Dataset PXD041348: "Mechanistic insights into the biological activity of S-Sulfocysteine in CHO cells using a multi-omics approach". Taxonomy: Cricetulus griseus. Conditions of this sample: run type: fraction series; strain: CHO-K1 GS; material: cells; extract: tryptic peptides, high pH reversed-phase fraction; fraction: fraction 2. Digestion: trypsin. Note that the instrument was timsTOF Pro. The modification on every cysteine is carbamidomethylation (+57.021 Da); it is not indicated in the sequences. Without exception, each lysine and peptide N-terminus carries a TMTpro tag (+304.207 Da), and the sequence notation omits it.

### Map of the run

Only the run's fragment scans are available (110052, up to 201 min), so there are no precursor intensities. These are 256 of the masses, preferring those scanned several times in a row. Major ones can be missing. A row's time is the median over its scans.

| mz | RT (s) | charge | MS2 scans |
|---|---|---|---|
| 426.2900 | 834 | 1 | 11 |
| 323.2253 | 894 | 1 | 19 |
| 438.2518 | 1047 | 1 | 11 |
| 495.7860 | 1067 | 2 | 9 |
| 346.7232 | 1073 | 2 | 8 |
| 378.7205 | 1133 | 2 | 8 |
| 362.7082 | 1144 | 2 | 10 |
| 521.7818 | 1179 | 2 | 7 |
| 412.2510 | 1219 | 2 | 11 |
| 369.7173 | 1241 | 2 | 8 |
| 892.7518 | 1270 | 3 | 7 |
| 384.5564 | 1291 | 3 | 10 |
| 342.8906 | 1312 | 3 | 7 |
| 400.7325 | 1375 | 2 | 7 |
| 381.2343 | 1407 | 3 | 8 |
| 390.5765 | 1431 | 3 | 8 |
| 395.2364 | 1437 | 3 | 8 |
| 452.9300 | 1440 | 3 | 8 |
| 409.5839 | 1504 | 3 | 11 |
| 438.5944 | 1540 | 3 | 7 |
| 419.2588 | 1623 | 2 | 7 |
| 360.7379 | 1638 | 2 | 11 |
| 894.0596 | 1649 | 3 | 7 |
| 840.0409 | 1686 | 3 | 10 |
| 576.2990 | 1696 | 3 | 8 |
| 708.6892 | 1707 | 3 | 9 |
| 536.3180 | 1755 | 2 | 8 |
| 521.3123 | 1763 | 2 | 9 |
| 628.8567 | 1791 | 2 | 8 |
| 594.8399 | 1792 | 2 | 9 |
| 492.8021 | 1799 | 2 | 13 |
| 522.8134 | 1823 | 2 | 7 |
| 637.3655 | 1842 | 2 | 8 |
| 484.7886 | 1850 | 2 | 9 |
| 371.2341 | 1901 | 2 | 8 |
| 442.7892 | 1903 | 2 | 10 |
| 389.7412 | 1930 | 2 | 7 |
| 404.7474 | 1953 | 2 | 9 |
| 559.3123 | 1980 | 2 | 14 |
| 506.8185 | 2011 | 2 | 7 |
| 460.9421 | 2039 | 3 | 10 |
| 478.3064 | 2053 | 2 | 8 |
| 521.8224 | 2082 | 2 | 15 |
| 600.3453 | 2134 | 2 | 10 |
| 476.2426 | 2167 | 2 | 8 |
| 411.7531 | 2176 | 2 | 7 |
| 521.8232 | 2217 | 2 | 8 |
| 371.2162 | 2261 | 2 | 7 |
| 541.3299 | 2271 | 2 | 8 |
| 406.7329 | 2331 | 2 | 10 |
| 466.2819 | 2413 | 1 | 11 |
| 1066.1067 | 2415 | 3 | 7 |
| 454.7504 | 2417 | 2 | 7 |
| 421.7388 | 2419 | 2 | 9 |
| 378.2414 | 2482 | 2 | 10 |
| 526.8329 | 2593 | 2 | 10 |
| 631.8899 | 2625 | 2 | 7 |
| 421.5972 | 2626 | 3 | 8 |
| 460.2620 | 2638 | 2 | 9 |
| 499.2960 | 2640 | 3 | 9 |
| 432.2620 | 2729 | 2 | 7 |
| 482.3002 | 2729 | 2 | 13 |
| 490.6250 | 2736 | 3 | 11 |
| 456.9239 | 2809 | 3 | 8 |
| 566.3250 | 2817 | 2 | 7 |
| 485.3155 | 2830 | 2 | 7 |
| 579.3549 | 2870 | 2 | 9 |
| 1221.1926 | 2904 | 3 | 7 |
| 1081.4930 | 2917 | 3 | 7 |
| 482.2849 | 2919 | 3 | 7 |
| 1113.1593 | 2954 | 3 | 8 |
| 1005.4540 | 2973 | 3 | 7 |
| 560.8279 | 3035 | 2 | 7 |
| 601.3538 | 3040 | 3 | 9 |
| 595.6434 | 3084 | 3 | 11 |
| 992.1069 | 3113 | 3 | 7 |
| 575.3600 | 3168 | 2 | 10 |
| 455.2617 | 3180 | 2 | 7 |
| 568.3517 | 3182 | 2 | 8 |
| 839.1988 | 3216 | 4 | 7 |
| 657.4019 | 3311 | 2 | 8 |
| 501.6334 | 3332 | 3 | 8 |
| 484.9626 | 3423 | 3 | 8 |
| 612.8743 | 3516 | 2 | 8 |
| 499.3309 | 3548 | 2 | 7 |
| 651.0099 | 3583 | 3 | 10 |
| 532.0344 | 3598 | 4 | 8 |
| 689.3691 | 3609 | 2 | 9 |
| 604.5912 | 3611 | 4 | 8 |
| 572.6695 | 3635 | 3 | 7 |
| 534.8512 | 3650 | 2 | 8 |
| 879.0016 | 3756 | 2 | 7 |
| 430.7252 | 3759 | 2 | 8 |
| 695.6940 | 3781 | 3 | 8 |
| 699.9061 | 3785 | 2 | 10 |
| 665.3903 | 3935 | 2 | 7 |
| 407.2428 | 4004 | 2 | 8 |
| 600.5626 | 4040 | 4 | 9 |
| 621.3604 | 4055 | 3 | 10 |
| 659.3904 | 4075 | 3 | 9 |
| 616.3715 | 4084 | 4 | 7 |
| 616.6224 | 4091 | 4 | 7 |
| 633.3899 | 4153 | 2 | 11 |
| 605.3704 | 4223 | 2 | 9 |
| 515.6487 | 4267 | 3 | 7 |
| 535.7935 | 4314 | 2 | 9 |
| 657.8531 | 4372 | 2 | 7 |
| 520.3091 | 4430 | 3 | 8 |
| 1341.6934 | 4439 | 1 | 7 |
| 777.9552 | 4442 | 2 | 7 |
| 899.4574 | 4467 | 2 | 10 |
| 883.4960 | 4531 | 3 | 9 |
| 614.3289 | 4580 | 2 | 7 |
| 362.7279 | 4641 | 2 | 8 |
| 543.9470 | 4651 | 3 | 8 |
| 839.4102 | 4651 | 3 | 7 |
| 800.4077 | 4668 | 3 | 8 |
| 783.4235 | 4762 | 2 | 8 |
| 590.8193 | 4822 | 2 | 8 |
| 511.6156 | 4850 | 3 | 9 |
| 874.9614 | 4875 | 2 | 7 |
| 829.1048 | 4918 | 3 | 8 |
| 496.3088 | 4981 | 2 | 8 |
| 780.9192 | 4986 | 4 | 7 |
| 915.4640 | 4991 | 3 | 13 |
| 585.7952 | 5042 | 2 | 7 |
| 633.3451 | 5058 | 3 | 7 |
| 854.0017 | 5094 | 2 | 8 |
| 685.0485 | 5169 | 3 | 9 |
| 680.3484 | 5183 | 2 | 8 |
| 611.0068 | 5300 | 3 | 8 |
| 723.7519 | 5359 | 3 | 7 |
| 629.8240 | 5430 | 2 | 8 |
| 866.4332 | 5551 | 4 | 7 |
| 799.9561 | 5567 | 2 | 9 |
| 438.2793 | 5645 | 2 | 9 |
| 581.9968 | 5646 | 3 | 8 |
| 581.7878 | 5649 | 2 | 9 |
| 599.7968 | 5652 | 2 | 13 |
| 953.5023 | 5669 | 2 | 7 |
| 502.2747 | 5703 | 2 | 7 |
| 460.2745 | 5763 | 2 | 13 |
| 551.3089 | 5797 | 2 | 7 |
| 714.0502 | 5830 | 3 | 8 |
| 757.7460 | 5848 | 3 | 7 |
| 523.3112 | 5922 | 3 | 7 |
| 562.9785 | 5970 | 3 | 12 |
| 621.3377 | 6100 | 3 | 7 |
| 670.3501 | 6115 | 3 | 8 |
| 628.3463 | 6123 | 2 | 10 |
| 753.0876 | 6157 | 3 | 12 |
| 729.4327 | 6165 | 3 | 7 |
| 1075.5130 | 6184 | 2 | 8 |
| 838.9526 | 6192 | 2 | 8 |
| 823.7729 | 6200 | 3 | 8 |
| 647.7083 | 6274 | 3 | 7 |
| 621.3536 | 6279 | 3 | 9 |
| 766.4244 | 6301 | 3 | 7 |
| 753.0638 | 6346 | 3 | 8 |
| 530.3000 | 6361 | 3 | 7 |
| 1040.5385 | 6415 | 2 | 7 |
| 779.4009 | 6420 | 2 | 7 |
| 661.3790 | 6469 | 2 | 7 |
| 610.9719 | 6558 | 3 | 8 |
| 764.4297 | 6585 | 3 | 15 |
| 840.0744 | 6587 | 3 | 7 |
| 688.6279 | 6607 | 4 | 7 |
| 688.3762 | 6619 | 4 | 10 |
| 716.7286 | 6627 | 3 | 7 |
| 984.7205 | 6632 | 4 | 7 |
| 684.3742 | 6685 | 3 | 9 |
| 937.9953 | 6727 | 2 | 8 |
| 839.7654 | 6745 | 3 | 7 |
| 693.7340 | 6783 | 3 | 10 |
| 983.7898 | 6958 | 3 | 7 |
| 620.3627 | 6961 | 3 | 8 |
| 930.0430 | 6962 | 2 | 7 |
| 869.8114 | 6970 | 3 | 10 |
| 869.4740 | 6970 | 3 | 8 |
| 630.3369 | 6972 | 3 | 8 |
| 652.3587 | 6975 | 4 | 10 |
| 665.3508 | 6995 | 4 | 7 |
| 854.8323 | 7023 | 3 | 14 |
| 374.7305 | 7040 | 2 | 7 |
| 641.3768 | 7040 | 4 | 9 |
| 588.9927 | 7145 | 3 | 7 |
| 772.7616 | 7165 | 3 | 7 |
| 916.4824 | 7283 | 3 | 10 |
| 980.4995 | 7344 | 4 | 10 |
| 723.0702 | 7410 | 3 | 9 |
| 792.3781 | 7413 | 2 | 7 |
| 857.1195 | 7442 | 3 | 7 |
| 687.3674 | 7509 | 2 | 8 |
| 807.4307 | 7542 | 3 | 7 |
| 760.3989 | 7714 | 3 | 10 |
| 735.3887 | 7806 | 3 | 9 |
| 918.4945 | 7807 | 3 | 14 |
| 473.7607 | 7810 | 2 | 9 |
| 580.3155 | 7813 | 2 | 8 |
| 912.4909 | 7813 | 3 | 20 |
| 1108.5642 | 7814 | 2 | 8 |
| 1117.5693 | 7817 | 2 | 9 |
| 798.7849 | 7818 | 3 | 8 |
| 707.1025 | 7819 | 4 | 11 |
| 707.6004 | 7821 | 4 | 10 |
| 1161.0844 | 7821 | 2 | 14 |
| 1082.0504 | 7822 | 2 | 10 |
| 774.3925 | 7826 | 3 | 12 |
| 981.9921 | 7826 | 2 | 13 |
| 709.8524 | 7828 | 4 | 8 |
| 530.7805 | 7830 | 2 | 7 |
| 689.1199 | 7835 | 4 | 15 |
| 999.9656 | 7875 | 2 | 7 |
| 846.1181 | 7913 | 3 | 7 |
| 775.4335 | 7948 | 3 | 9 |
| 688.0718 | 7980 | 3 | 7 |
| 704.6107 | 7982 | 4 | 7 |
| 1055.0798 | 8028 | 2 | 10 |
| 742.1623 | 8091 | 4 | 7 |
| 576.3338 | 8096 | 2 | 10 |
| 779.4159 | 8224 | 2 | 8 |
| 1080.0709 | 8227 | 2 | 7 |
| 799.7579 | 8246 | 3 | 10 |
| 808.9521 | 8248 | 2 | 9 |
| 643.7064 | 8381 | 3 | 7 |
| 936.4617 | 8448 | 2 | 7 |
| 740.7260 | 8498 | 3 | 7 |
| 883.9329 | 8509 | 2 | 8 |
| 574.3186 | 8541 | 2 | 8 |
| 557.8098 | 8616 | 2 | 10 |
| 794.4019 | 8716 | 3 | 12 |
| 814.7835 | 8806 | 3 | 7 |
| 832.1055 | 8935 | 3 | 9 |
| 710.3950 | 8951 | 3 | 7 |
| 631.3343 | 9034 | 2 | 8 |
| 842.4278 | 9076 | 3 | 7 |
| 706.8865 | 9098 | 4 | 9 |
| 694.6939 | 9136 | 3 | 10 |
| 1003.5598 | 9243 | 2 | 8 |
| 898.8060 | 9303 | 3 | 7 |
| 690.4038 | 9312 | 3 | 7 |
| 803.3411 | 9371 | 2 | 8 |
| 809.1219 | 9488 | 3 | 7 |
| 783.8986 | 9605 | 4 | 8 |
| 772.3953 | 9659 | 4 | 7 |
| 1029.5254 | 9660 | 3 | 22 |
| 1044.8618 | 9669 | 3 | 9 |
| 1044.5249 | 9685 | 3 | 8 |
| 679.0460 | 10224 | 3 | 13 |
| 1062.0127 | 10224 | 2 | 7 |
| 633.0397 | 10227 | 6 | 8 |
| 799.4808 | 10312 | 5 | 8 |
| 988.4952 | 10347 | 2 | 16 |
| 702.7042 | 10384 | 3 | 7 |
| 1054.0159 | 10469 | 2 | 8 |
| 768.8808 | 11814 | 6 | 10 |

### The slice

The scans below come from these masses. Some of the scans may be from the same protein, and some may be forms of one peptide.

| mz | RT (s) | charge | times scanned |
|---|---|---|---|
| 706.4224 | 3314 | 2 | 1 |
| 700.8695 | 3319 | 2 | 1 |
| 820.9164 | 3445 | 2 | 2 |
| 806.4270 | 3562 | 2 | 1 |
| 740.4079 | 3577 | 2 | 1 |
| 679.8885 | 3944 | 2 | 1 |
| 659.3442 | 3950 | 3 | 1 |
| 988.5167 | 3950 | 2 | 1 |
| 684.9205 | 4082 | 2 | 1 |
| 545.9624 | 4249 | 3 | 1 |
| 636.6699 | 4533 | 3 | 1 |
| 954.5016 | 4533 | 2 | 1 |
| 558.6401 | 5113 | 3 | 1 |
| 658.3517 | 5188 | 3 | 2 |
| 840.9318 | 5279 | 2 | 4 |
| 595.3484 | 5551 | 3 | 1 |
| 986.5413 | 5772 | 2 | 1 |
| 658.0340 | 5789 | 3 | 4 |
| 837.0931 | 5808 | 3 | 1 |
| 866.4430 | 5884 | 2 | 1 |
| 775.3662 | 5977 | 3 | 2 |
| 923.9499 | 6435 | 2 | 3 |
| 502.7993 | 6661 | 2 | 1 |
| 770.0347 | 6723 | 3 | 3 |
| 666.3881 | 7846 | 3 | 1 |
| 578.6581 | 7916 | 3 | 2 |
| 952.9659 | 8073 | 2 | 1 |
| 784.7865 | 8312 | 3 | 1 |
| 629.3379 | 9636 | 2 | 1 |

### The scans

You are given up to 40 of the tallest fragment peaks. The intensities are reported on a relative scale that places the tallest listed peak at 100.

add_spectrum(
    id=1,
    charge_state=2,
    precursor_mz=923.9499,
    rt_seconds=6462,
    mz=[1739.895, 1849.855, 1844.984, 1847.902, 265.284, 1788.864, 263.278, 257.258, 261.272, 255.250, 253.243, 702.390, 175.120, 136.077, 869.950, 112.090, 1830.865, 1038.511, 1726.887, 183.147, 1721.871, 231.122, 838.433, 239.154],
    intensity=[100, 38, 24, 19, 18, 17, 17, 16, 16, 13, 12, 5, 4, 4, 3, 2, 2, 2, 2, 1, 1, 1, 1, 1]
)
Peak identities: nothing assigned
Top hit: no confident match

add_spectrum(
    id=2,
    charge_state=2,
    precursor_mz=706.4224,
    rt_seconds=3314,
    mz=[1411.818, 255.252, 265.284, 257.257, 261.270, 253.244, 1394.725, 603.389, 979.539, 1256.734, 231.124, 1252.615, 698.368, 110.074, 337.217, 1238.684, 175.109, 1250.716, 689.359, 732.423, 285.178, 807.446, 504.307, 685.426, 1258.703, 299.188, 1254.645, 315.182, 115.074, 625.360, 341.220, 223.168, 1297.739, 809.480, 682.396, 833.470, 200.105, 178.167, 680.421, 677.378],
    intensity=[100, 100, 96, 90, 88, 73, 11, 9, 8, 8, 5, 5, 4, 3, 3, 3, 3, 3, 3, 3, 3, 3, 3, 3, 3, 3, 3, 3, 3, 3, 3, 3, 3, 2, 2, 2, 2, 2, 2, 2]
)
Peak identities:
680.421 y3 +TQK
809.480 y4 +E
504.307 b3 +GAA
603.389 b4 +V
732.423 b5 +E
833.470 b6 +T
Top hit: GAAVETQK
Match probability: 0.45
Lower-ranked matches: something else, probability 0.55

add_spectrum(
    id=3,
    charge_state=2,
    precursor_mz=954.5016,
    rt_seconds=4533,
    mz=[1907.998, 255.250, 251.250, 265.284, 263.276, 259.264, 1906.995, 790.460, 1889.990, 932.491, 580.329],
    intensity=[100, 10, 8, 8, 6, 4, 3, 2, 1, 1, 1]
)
Peak identities:
580.329 b3 +SST
790.460 b5 +PL
1907.998 p
Top hit: SSTPLPTVSSSAENAR
Match probability: 0.60
Lower-ranked matches: something else, probability 0.40

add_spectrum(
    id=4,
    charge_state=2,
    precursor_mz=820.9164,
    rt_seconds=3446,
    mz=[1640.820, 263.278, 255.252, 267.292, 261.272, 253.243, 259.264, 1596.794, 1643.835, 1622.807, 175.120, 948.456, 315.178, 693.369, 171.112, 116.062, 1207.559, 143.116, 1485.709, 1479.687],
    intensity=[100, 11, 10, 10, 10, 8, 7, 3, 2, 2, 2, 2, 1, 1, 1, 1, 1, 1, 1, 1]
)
Peak identities:
175.120 y1 +R
948.456 y9
1207.559 y12 +AST
693.369 b4
1640.820 p
Top hit: EASTPTGISASCR
Match probability: 0.85
Lower-ranked matches: something else, probability 0.15

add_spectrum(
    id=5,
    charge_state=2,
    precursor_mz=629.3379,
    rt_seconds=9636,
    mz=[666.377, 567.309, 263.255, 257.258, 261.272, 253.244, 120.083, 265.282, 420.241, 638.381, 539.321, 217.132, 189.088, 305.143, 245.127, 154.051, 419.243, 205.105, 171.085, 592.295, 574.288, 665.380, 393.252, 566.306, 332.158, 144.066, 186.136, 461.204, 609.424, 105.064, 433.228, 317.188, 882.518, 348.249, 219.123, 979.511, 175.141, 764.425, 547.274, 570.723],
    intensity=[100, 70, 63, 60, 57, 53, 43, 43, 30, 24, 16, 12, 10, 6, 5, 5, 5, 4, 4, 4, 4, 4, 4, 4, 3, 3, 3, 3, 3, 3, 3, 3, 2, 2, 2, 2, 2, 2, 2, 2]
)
Peak identities: nothing assigned
Top hit: not identified

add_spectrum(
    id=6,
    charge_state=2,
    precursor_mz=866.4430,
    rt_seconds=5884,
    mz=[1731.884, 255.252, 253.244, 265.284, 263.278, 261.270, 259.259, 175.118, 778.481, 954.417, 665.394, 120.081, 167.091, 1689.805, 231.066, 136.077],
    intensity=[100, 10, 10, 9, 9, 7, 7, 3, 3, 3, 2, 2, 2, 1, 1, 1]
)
Peak identities:
175.118 y1 +R
954.417 y8
665.394 b3 +NVF
778.481 b4 +I
1731.884 p
120.081 immonium F
136.077 immonium Y
Top hit: NVFIPSESTYDR
Match probability: 0.90

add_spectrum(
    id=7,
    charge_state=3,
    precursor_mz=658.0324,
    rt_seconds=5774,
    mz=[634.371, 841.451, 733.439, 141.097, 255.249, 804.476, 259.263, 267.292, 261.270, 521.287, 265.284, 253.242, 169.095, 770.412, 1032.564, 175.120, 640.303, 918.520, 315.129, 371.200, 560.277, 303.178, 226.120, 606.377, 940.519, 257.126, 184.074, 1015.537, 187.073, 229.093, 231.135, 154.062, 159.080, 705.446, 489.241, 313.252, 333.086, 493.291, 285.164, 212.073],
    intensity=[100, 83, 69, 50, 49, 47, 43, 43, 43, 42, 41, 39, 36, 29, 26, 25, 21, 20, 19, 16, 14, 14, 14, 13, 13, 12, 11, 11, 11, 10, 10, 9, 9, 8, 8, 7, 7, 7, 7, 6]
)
Peak identities:
175.120 y1 +R
303.178 y2 +Q
489.241 y4 +GE
560.277 y5 +A
770.412 y7 +LP
841.451 y8 +A
940.519 y9 +V
521.287 b2 +SE
634.371 b3 +L
733.439 b4 +V
804.476 b5 +A
918.520 b6 +N
1032.564 b7 +N
285.164 y2-H2O
640.303 y6-NH3
1015.537 b7-NH3
493.291 a2
606.377 a3
705.446 a4
169.095 internal PA
187.073 internal GE
226.120 internal PAG
229.093 internal NN
315.129 internal GEQ
Top hit: SELVANNVALPAGEQR
Match probability: 0.99

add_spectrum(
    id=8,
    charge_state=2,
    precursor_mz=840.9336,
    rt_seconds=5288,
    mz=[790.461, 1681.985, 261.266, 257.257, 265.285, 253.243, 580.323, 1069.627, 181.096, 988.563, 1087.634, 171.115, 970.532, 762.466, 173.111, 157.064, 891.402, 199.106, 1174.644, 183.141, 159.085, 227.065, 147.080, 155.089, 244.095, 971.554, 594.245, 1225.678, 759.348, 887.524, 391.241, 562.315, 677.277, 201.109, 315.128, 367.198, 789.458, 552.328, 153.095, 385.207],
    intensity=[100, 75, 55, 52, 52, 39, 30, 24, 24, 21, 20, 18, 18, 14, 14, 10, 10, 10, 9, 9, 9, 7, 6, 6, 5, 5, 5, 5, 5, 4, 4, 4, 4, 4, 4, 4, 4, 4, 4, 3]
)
Peak identities:
594.245 y6
891.402 y9 +PTV
580.323 b3 +SST
790.461 b5 +PL
887.524 b6 +P
988.563 b7 +T
1087.634 b8 +V
1174.644 b9 +S
244.095 y2-H2O
315.128 y3-H2O
562.315 b3-H2O
1069.627 b8-H2O
552.328 a3
762.466 a5
385.207 internal PTVS
Top hit: SSTPLPTVSSSAEN
Match probability: 0.90

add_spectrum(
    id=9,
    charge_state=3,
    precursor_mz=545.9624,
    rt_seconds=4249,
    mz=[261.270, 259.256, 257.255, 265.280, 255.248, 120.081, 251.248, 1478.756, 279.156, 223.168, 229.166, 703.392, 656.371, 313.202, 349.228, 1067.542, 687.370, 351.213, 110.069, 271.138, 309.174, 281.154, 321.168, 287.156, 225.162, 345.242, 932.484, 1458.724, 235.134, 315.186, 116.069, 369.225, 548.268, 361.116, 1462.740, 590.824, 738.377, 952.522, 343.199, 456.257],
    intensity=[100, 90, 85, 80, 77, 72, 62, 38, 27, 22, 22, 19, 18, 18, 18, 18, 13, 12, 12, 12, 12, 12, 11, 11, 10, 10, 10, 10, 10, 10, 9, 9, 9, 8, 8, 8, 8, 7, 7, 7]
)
Peak identities:
369.225 y3 +PPR
456.257 y4 +S
656.371 y6 +SL
932.484 y8 +FE
1067.542 b6
590.824 b7++ +L
351.213 y3-H2O
687.370 b3-NH3
120.081 immonium F
Top hit: RQDFESLSPPR
Match probability: 0.75
Lower-ranked matches: something else, probability 0.25

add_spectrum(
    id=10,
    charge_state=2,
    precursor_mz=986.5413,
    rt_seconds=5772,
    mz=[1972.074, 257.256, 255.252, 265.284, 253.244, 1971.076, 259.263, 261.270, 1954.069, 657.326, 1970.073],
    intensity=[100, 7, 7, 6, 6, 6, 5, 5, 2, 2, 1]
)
Peak identities:
657.326 y6
1972.074 p
Top hit: SELVANNVALPAGEQR
Match probability: 0.60
Lower-ranked matches: something else, probability 0.40

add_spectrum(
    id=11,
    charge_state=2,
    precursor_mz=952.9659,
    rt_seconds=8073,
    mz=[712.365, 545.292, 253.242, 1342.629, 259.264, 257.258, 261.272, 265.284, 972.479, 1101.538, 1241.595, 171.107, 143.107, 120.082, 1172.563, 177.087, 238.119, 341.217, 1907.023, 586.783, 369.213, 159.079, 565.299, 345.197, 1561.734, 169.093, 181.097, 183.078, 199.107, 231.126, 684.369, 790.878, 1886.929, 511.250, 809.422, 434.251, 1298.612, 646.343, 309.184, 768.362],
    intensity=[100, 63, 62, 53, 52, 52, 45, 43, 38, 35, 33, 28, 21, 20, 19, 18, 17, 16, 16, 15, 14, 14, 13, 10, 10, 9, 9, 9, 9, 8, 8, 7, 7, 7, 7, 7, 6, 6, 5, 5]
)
Peak identities:
177.087 y2 +SA
545.292 y6
646.343 y7 +T
434.251 b1 +E
565.299 b2 +M
712.365 b3 +F
809.422 b4 +P
972.479 b5 +Y
1101.538 b6 +E
1172.563 b7 +A
159.079 y2-H2O
1241.595 b8-H2O
1342.629 b9-H2O
684.369 a3
181.097 internal TP-H2O
199.107 internal TP
369.213 internal PTGI
120.082 immonium F
Top hit: EMFPYEASTPTGISA
Match probability: 0.99

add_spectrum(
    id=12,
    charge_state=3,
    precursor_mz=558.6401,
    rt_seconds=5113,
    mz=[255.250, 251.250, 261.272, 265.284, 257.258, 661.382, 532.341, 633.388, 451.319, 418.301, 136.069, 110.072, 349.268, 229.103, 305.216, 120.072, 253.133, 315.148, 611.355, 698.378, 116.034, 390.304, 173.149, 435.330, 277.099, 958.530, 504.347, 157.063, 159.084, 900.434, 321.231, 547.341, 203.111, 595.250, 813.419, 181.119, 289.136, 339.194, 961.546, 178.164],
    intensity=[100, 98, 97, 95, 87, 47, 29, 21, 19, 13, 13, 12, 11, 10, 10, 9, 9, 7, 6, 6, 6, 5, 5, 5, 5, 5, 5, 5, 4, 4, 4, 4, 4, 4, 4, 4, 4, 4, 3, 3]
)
Peak identities:
451.319 y1 +K
611.355 y2 +C
698.378 y3 +S
813.419 y4 +D
900.434 y5 +S
418.301 b1 +I
532.341 b2 +N
661.382 b3 +E
958.530 b6-H2O
390.304 a1
504.347 a2
633.388 a3
305.216 cleaved tag
Top hit: INELSDSCK
Match probability: 0.99

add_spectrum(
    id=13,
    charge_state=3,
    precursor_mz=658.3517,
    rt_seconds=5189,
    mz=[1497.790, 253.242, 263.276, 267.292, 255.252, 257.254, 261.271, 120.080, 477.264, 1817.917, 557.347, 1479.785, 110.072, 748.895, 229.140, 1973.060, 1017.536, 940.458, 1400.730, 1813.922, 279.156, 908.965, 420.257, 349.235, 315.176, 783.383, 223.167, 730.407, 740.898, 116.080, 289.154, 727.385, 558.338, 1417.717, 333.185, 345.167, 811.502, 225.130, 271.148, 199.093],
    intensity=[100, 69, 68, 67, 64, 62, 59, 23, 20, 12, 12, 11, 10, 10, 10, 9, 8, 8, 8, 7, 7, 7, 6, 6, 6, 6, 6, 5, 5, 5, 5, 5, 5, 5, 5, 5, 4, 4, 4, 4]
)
Peak identities:
557.347 y5
1017.536 y9
748.895 y13++
477.264 b2 +GD
1479.785 y13-NH3
120.080 immonium F
Top hit: GDPPREPFTDTALPR
Match probability: 0.60
Lower-ranked matches: something else, probability 0.40

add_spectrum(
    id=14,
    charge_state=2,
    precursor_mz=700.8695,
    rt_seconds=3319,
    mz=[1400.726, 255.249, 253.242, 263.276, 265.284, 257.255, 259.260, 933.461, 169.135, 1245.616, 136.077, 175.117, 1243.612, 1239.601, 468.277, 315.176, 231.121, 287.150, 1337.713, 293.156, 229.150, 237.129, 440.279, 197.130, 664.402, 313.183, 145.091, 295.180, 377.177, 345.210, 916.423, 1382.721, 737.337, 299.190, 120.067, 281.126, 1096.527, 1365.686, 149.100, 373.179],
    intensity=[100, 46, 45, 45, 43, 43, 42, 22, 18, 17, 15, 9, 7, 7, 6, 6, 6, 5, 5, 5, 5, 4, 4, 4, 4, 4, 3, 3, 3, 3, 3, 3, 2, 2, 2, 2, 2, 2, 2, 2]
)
Peak identities:
175.117 y1 +R
737.337 y7
933.461 y9 +PV
468.277 b1 +Y
664.402 b3 +PV
916.423 y9-NH3
440.279 a1
1400.726 p
136.077 immonium Y
Top hit: YPVSSSEATR
Match probability: 0.90

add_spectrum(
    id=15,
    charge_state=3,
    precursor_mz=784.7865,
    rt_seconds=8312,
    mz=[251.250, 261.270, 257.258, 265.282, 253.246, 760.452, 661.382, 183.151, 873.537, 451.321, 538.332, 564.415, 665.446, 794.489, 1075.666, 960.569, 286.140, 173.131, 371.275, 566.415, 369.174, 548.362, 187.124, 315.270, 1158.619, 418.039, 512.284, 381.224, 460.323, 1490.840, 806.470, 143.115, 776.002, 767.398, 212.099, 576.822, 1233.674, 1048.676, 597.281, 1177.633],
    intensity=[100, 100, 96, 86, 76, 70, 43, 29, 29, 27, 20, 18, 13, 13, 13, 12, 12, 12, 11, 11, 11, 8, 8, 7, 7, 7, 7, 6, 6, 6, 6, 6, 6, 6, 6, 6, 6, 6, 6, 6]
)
Peak identities:
451.321 y1 +K
665.446 y3 +TI
794.489 y4 +E
1075.666 y7 +PIA
538.332 y7++
661.382 b4
760.452 b5 +V
873.537 b6 +I
960.569 b7 +S
1158.619 b9-H2O
286.140 internal STP
Top hit: IDGAVISESTPIAETIK
Match probability: 0.99

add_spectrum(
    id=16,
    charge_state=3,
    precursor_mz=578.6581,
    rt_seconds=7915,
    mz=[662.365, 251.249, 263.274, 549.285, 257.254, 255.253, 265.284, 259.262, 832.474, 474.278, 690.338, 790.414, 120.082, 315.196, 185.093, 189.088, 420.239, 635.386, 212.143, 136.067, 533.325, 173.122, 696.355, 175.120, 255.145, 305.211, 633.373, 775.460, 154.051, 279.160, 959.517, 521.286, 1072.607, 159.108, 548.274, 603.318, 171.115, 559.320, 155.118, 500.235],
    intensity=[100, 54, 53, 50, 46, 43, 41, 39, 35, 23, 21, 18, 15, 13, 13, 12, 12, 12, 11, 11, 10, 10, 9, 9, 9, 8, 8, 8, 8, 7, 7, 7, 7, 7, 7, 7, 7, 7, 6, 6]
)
Peak identities:
175.120 y1 +R
603.318 y5
690.338 y6 +S
959.517 y9 +GLV
1072.607 y10 +L
420.239 b1 +D
549.285 b2 +E
662.365 b3 +I
775.460 b4 +L
832.474 b5 +G
255.145 y2-NH3
521.286 a2
Top hit: DEILGLVSETTPR
Match probability: 0.99

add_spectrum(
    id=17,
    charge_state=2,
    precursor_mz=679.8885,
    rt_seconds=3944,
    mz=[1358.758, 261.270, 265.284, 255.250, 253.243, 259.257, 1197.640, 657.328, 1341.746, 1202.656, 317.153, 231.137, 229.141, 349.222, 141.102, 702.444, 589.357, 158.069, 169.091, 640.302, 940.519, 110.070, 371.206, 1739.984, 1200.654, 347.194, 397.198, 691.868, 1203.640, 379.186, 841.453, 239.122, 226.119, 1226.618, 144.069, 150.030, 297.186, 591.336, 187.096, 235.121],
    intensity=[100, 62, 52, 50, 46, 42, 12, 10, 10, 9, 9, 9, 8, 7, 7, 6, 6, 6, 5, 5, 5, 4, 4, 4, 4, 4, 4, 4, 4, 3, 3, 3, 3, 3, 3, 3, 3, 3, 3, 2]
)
Peak identities:
657.328 y6
841.453 y8 +AL
940.519 y9 +V
589.357 b3 +NVA
702.444 b4 +L
640.302 y6-NH3
1358.758 p
Top hit: NVALPAGEQR
Match probability: 0.75
Lower-ranked matches: something else, probability 0.25

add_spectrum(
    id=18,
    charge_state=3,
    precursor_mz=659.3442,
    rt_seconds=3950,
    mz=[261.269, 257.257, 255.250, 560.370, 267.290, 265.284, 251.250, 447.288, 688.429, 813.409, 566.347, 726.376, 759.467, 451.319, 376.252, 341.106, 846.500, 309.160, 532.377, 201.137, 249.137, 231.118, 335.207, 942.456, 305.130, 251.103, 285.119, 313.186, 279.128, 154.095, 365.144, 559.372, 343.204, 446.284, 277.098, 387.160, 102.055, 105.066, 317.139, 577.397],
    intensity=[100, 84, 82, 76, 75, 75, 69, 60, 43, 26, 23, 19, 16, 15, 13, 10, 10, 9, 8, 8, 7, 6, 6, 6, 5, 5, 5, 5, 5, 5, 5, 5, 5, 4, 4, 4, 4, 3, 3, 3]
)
Peak identities:
451.319 y1 +K
566.347 y2 +D
726.376 y3 +C
813.409 y4 +S
942.456 y5 +E
376.252 b1 +A
447.288 b2 +A
560.370 b3 +I
688.429 b4 +Q
759.467 b5 +A
846.500 b6 +S
532.377 a3
313.186 internal AIQ
102.055 immonium E
Top hit: AAIQASSTESCDK
Match probability: 0.99

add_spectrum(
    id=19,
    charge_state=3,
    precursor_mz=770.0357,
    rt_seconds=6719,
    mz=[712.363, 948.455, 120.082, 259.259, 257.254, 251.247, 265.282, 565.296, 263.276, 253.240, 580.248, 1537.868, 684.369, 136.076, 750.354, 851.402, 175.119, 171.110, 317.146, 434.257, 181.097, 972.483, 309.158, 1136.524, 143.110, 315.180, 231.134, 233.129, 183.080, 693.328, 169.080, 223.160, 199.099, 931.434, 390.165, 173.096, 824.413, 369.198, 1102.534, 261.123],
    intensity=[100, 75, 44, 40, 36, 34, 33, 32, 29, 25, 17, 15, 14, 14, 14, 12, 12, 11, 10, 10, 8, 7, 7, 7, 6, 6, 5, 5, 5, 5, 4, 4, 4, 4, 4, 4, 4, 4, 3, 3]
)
Relative to scan 11, the neutral mass is about 403.17 Da heavier. Shared peaks include that scan's b1, b2, b3 and b5. Moved by the same mass: scan 11's y2 to 580.248 (y5 here), y6 to 948.455 (y9 here).
Peak identities:
175.119 y1 +R
580.248 y5
693.328 y6 +I
750.354 y7 +G
851.402 y8 +T
948.455 y9 +P
1136.524 y11 +ST
434.257 b1 +E
565.296 b2 +M
712.363 b3 +F
972.483 b5 +PY
931.434 y9-NH3
684.369 a3
233.129 internal PY-CO
261.123 internal PY
390.165 internal PYE
120.082 immonium F
136.076 immonium Y
Top hit: EMFPYEASTPTGISASCR
Match probability: 0.99

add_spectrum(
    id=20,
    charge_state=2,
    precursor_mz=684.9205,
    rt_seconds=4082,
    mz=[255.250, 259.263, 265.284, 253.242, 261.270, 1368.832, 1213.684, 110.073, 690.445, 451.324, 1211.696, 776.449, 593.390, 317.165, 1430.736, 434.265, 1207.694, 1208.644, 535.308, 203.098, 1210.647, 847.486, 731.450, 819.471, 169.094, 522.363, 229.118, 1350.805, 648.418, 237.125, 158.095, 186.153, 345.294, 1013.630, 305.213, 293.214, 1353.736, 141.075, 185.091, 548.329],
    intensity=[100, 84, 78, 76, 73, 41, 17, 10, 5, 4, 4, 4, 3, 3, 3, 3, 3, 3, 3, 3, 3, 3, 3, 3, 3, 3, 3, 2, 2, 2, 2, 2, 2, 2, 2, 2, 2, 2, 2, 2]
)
Peak identities:
451.324 y1 +K
522.363 y2 +A
593.390 y3 +A
535.308 b2 +TE
776.449 b4 +LQ
847.486 b5 +A
1368.832 p
305.213 cleaved tag
Top hit: TELQAAK
Match probability: 0.40
Lower-ranked matches: ETIQAAK, probability 0.05; something else, probability 0.55

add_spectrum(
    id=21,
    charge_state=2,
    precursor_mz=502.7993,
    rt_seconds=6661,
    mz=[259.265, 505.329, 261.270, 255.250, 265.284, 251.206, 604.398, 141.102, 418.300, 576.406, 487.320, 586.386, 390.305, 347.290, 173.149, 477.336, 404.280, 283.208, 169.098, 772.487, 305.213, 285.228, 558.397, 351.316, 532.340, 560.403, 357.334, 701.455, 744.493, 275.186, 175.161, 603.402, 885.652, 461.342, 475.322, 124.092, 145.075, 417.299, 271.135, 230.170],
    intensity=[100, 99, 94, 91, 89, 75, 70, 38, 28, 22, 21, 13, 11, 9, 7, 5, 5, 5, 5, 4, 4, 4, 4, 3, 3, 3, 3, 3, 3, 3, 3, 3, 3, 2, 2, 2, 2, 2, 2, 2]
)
Peak identities:
418.300 b1 +L
505.329 b2 +S
604.398 b3 +V
701.455 b4 +P
772.487 b5 +A
487.320 b2-H2O
586.386 b3-H2O
390.305 a1
477.336 a2
576.406 a3
744.493 a5
305.213 cleaved tag
Top hit: LSVPAVD
Match probability: 0.95

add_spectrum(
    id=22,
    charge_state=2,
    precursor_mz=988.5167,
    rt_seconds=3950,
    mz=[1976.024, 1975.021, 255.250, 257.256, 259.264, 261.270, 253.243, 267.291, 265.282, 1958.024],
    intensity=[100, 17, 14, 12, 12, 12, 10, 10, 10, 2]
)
Peak identities:
1976.024 p
Top hit: AAIQASSTESCDK
Match probability: 0.60
Lower-ranked matches: something else, probability 0.40

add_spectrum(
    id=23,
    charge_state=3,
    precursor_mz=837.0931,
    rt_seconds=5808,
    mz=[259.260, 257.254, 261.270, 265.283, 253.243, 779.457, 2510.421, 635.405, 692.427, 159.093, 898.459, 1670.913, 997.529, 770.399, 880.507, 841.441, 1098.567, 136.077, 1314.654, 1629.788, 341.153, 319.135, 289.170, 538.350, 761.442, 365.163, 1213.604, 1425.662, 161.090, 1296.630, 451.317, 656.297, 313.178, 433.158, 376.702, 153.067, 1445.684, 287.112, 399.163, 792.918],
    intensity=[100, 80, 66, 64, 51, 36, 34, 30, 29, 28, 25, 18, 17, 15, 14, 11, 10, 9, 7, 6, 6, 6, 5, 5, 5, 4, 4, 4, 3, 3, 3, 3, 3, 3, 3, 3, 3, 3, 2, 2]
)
Peak identities:
451.317 y1 +K
538.350 y2 +S
635.405 y3 +P
692.427 y4 +G
779.457 y5 +S
880.507 y6 +T
770.399 b4
841.441 b5 +A
898.459 b6 +G
997.529 b7 +V
1098.567 b8 +T
1213.604 b9 +D
1314.654 b10 +T
1629.788 b12 +EW
761.442 y5-H2O
1296.630 b10-H2O
1425.662 b11-H2O
136.077 immonium Y
159.093 immonium W
Top hit: SYSQAGVTDTEWTSGPSK
Match probability: 0.99

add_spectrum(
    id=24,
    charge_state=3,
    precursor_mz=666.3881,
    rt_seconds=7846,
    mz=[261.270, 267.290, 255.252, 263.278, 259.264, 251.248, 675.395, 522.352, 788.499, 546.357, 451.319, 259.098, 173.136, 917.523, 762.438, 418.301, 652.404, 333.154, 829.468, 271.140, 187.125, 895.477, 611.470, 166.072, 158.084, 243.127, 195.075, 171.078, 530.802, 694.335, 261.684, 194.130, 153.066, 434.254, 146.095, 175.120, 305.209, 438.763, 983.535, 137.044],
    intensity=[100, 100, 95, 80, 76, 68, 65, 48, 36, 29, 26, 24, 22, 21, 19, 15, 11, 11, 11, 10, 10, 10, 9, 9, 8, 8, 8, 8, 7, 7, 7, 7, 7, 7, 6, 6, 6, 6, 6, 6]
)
Peak identities:
451.319 y1 +K
522.352 y2 +A
261.684 y2++
418.301 b1 +I
546.357 b2 +Q
675.395 b3 +E
788.499 b4 +L
917.523 b5 +E
762.438 y4-NH3
Top hit: IQELETSLQEAK
Match probability: 0.99

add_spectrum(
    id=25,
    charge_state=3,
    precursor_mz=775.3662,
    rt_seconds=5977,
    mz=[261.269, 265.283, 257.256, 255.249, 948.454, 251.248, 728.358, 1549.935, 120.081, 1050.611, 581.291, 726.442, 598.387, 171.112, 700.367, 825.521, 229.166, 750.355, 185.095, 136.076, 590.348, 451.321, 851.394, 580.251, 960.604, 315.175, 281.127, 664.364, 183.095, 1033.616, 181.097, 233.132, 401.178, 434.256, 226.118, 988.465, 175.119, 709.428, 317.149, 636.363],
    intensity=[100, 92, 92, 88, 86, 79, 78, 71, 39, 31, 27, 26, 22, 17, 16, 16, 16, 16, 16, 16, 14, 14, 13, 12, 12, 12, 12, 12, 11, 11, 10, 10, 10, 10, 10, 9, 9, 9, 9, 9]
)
Relative to scan 19, the neutral mass is about 15.99 Da heavier. Recurring here: scan 19's b1, y1, y5, y7, y8 and y9. Shifted by that mass: that scan's b2 to 581.291, b3 to 728.358, b5 to 988.465.
Peak identities:
175.119 y1 +R
580.251 y5
750.355 y7 +GI
851.394 y8 +T
948.454 y9 +P
434.256 b1 +E
581.291 b2 +M[+15.9949]
728.358 b3 +F
988.465 b5 +PY
664.364 b3-CH4SO
700.367 a3
120.081 immonium F
136.076 immonium Y
Top hit: EM[+15.9949]FPYEASTPTGISASCR
Match probability: 0.99

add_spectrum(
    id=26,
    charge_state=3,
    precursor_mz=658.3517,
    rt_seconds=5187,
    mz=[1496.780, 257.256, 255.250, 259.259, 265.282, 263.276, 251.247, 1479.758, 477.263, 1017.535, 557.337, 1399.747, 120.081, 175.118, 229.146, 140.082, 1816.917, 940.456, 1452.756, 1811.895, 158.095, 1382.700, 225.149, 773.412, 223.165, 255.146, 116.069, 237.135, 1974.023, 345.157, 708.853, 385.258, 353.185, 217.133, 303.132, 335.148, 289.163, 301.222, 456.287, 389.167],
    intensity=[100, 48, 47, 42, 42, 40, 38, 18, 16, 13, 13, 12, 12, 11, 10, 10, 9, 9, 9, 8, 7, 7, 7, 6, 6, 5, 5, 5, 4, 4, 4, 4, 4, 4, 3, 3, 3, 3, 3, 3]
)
Peak identities:
175.118 y1 +R
385.258 y3 +LP
456.287 y4 +A
557.337 y5 +T
773.412 y7 +TD
1017.535 y9 +PF
1399.747 y12 +PRE
1496.780 y13 +P
477.263 b2 +GD
708.853 b10++
158.095 y1-NH3
255.146 y2-NH3
1382.700 y12-NH3
1479.758 y13-NH3
389.167 internal TDTA
120.081 immonium F
Top hit: GDPPREPFTDTALPR
Match probability: 0.99

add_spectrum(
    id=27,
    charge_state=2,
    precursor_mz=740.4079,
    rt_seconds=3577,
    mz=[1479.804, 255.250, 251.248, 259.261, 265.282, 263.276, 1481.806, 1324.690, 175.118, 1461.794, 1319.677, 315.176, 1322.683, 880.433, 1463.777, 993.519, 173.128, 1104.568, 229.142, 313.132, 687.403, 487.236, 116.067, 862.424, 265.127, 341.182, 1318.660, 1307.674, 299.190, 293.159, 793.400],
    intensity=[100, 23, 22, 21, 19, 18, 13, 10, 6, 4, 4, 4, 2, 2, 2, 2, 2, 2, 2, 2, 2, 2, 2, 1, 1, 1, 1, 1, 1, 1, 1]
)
Peak identities:
175.118 y1 +R
687.403 y6
1104.568 y10
793.400 b5
880.433 b6 +S
993.519 b7 +L
862.424 b6-H2O
1479.804 p
Top hit: ASSNESLVVNR
Match probability: 0.90

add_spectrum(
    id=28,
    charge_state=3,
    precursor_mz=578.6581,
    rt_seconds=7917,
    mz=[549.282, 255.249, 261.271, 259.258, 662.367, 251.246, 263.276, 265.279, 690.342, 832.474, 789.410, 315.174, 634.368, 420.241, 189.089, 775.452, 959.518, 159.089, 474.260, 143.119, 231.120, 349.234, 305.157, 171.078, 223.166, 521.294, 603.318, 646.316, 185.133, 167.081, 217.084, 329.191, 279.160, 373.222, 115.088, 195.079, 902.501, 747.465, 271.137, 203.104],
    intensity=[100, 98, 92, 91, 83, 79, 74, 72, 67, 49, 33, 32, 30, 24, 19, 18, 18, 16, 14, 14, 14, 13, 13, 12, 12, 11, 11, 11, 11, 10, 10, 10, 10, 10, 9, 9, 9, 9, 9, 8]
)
The same precursor as scan 16 and at about the same time. Recurring here: that scan's b1, b2, b3, b4, b5, y5, y6 and y9.
Peak identities:
373.222 y3 +TPR
474.260 y4 +T
603.318 y5 +E
690.342 y6 +S
789.410 y7 +V
902.501 y8 +L
959.518 y9 +G
420.241 b1 +D
549.282 b2 +E
662.367 b3 +I
775.452 b4 +L
832.474 b5 +G
521.294 a2
634.368 a3
Top hit: DEILGLVSETTPR
Match probability: 0.99

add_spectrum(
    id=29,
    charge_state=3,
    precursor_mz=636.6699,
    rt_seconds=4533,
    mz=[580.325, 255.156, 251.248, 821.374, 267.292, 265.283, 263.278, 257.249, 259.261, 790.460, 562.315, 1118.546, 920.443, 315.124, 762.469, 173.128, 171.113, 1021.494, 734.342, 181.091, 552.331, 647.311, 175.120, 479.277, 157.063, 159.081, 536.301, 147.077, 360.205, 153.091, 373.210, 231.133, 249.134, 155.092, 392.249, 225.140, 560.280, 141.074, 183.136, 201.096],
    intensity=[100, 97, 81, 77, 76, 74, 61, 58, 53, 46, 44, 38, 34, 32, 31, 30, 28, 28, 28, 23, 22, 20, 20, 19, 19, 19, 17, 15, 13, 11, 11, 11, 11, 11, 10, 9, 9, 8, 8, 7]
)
Compared with scan 8, the neutral mass is about 227.14 Da heavier. Recurring here: that scan's b3 and b5. Shifted by that mass: that scan's y6 to 821.374 (y8 here), y9 to 1118.546 (y11 here).
Peak identities:
175.120 y1 +R
360.205 y3 +NA
560.280 y5 +AE
647.311 y6 +S
734.342 y7 +S
821.374 y8 +S
920.443 y9 +V
1021.494 y10 +T
1118.546 y11 +P
392.249 b1 +S
479.277 b2 +S
580.325 b3 +T
790.460 b5 +PL
562.315 b3-H2O
552.331 a3
762.469 a5
Top hit: SSTPLPTVSSSAENAR
Match probability: 0.99

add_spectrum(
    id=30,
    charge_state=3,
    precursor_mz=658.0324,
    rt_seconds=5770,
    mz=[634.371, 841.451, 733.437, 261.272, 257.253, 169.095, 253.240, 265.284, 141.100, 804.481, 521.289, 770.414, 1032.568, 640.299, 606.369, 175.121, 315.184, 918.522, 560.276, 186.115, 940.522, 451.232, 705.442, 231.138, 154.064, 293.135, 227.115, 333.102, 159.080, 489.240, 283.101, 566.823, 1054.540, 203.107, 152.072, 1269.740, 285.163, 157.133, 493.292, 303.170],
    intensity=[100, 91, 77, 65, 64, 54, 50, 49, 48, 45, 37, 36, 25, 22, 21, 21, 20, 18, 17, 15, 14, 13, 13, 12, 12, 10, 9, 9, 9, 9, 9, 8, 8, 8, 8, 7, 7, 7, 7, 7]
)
Same precursor as scan 7 and at about the same time. Shared peaks include that scan's b6, b7, y1, y4, y5, y7, y8 and y9.
Peak identities:
175.121 y1 +R
489.240 y4 +GEQ
560.276 y5 +A
770.414 y7 +LP
841.451 y8 +A
940.522 y9 +V
521.289 b2 +SE
634.371 b3 +L
733.437 b4 +V
804.481 b5 +A
918.522 b6 +N
1032.568 b7 +N
640.299 y6-NH3
493.292 a2
606.369 a3
705.442 a4
169.095 internal PA
Top hit: SELVANNVALPAGEQR
Match probability: 0.99

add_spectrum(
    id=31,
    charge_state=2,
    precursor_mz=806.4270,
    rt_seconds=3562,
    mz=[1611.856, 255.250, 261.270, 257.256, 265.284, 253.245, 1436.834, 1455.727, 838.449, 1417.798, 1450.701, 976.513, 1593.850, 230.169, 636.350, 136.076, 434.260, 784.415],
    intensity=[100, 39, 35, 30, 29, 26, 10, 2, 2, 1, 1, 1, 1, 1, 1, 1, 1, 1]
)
Peak identities:
976.513 y5
434.260 b1 +E
636.350 b3 +TT
838.449 b5 +TT
1611.856 p
136.076 immonium Y
Top hit: ETTTTYCK
Match probability: 0.90

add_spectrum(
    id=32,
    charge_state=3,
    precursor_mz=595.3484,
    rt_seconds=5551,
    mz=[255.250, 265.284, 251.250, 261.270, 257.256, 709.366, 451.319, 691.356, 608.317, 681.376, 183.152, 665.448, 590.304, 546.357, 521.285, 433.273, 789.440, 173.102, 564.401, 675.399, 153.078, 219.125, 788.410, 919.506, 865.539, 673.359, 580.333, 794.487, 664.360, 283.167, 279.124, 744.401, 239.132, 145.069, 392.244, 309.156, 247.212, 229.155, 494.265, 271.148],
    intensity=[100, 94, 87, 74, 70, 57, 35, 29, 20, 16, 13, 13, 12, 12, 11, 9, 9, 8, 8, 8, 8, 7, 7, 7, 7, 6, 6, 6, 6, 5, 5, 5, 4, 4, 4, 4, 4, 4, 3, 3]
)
Relative to scan 15, this peptide measures about 568.31 Da lighter. The peaks in common include scan 15's y1, y3 and y4. Shifted by that mass: scan 15's b7 to 392.244 (b1 here).
Peak identities:
451.319 y1 +K
564.401 y2 +I
665.448 y3 +T
794.487 y4 +E
865.539 y5 +A
433.273 y5++
392.244 b1 +S
521.285 b2 +E
608.317 b3 +S
709.366 b4 +T
919.506 b6 +PI
590.304 b3-H2O
691.356 b4-H2O
788.410 b5-H2O
580.333 a3
Top hit: SESTPIAETIK
Match probability: 0.99

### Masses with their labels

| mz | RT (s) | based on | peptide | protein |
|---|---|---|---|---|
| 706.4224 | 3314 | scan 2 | GAAVETQK (only a guess) | Centromere-associated protein E (A0A061IRF6), if the peptide is right |
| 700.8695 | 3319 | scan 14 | YPVSSSEATR | Lamina-associated polypeptide 2, isoforms beta/delta/epsilon/gamma (A0A061ILB0) |
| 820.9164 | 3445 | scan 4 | EASTPTGISASCR | Lamina-associated polypeptide 2, isoforms beta/delta/epsilon/gamma (A0A061ILB0) |
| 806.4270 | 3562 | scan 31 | ETTTTYCK | Lamina-associated polypeptide 2, isoforms beta/delta/epsilon/gamma (A0A061ILB0) |
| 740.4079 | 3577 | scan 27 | ASSNESLVVNR | Lamina-associated polypeptide 2, isoforms beta/delta/epsilon/gamma (A0A061ILB0) |
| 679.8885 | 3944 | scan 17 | NVALPAGEQR (uncertain) | Lamina-associated polypeptide 2, isoforms beta/delta/epsilon/gamma (A0A061ILB0), if the peptide is right |
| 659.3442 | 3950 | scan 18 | AAIQASSTESCDK | Lamina-associated polypeptide 2, isoforms beta/delta/epsilon/gamma (A0A061ILB0) |
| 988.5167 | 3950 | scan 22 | AAIQASSTESCDK (uncertain) | Lamina-associated polypeptide 2, isoforms beta/delta/epsilon/gamma (A0A061ILB0), if the peptide is right |
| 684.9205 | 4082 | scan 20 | TELQAAK (only a guess) | Lamina-associated polypeptide 2, isoforms beta/delta/epsilon/gamma (A0A061ILB0), if the peptide is right |
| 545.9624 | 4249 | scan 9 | RQDFESLSPPR (uncertain) | Lamina-associated polypeptide 2, isoforms beta/delta/epsilon/gamma (A0A061ILB0), if the peptide is right |
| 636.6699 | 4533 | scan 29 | SSTPLPTVSSSAENAR | Lamina-associated polypeptide 2, isoforms beta/delta/epsilon/gamma (A0A061ILB0) |
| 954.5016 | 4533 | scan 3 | SSTPLPTVSSSAENAR (uncertain) | Lamina-associated polypeptide 2, isoforms beta/delta/epsilon/gamma (A0A061ILB0), if the peptide is right |
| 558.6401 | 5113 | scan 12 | INELSDSCK | Centromere-associated protein E (A0A061IRF6) |
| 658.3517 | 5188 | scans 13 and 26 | GDPPREPFTDTALPR | Lamina-associated polypeptide 2, isoforms beta/delta/epsilon/gamma (A0A061ILB0) |
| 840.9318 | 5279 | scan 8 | SSTPLPTVSSSAEN | Lamina-associated polypeptide 2, isoforms beta/delta/epsilon/gamma (A0A061ILB0) |
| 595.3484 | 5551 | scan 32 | SESTPIAETIK | Lamina-associated polypeptide 2, isoforms beta/delta/epsilon/gamma (A0A061ILB0) |
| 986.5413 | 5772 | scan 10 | SELVANNVALPAGEQR (uncertain) | Lamina-associated polypeptide 2, isoforms beta/delta/epsilon/gamma (A0A061ILB0), if the peptide is right |
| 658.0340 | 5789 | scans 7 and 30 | SELVANNVALPAGEQR | Lamina-associated polypeptide 2, isoforms beta/delta/epsilon/gamma (A0A061ILB0) |
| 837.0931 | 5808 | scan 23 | SYSQAGVTDTEWTSGPSK | Lamina-associated polypeptide 2, isoforms beta/delta/epsilon/gamma (A0A061ILB0) |
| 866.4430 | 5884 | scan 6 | NVFIPSESTYDR | Lamina-associated polypeptide 2, isoforms beta/delta/epsilon/gamma (A0A061ILB0) |
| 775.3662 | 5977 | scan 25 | EM[+15.9949]FPYEASTPTGISASCR | Lamina-associated polypeptide 2, isoforms beta/delta/epsilon/gamma (A0A061ILB0) |
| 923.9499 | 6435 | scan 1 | no label | - |
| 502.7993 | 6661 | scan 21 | LSVPAVD | Lamina-associated polypeptide 2, isoforms beta/delta/epsilon/gamma (A0A061ILB0) |
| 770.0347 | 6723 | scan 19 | EMFPYEASTPTGISASCR | Lamina-associated polypeptide 2, isoforms beta/delta/epsilon/gamma (A0A061ILB0) |
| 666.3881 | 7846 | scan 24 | IQELETSLQEAK | Centromere-associated protein E (A0A061IRF6) |
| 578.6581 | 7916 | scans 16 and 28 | DEILGLVSETTPR | Lamina-associated polypeptide 2, isoforms beta/delta/epsilon/gamma (A0A061ILB0) |
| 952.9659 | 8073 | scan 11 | EMFPYEASTPTGISA | Lamina-associated polypeptide 2, isoforms beta/delta/epsilon/gamma (A0A061ILB0) |
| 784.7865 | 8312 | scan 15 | IDGAVISESTPIAETIK | Lamina-associated polypeptide 2, isoforms beta/delta/epsilon/gamma (A0A061ILB0) |
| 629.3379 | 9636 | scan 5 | no label | - |

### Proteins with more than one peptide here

- Scans 4, 6, 7, 8, 11, 14, 15, 16, 18, 19, 21, 23, 25, 26, 27, 28, 29, 30, 31 and 32: 17 peptides of Lamina-associated polypeptide 2, isoforms beta/delta/epsilon/gamma (H671_1g3499, A0A061ILB0). These scans cover residues 18-33, 157-172, 247-261, 273-284, 314-321, 518-527, 529-561, 734-751, 782-809 and 859-876 of its 965 residues. Scans 3, 9, 10, 13, 17, 20 and 22 may belong here too.
- Scans 12 and 24: 2 peptides of Centromere-associated protein E (H671_1g1131, A0A061IRF6). These scans cover residues 663-671 and 2289-2300 of its 2601 residues. Scan 2 may belong here too.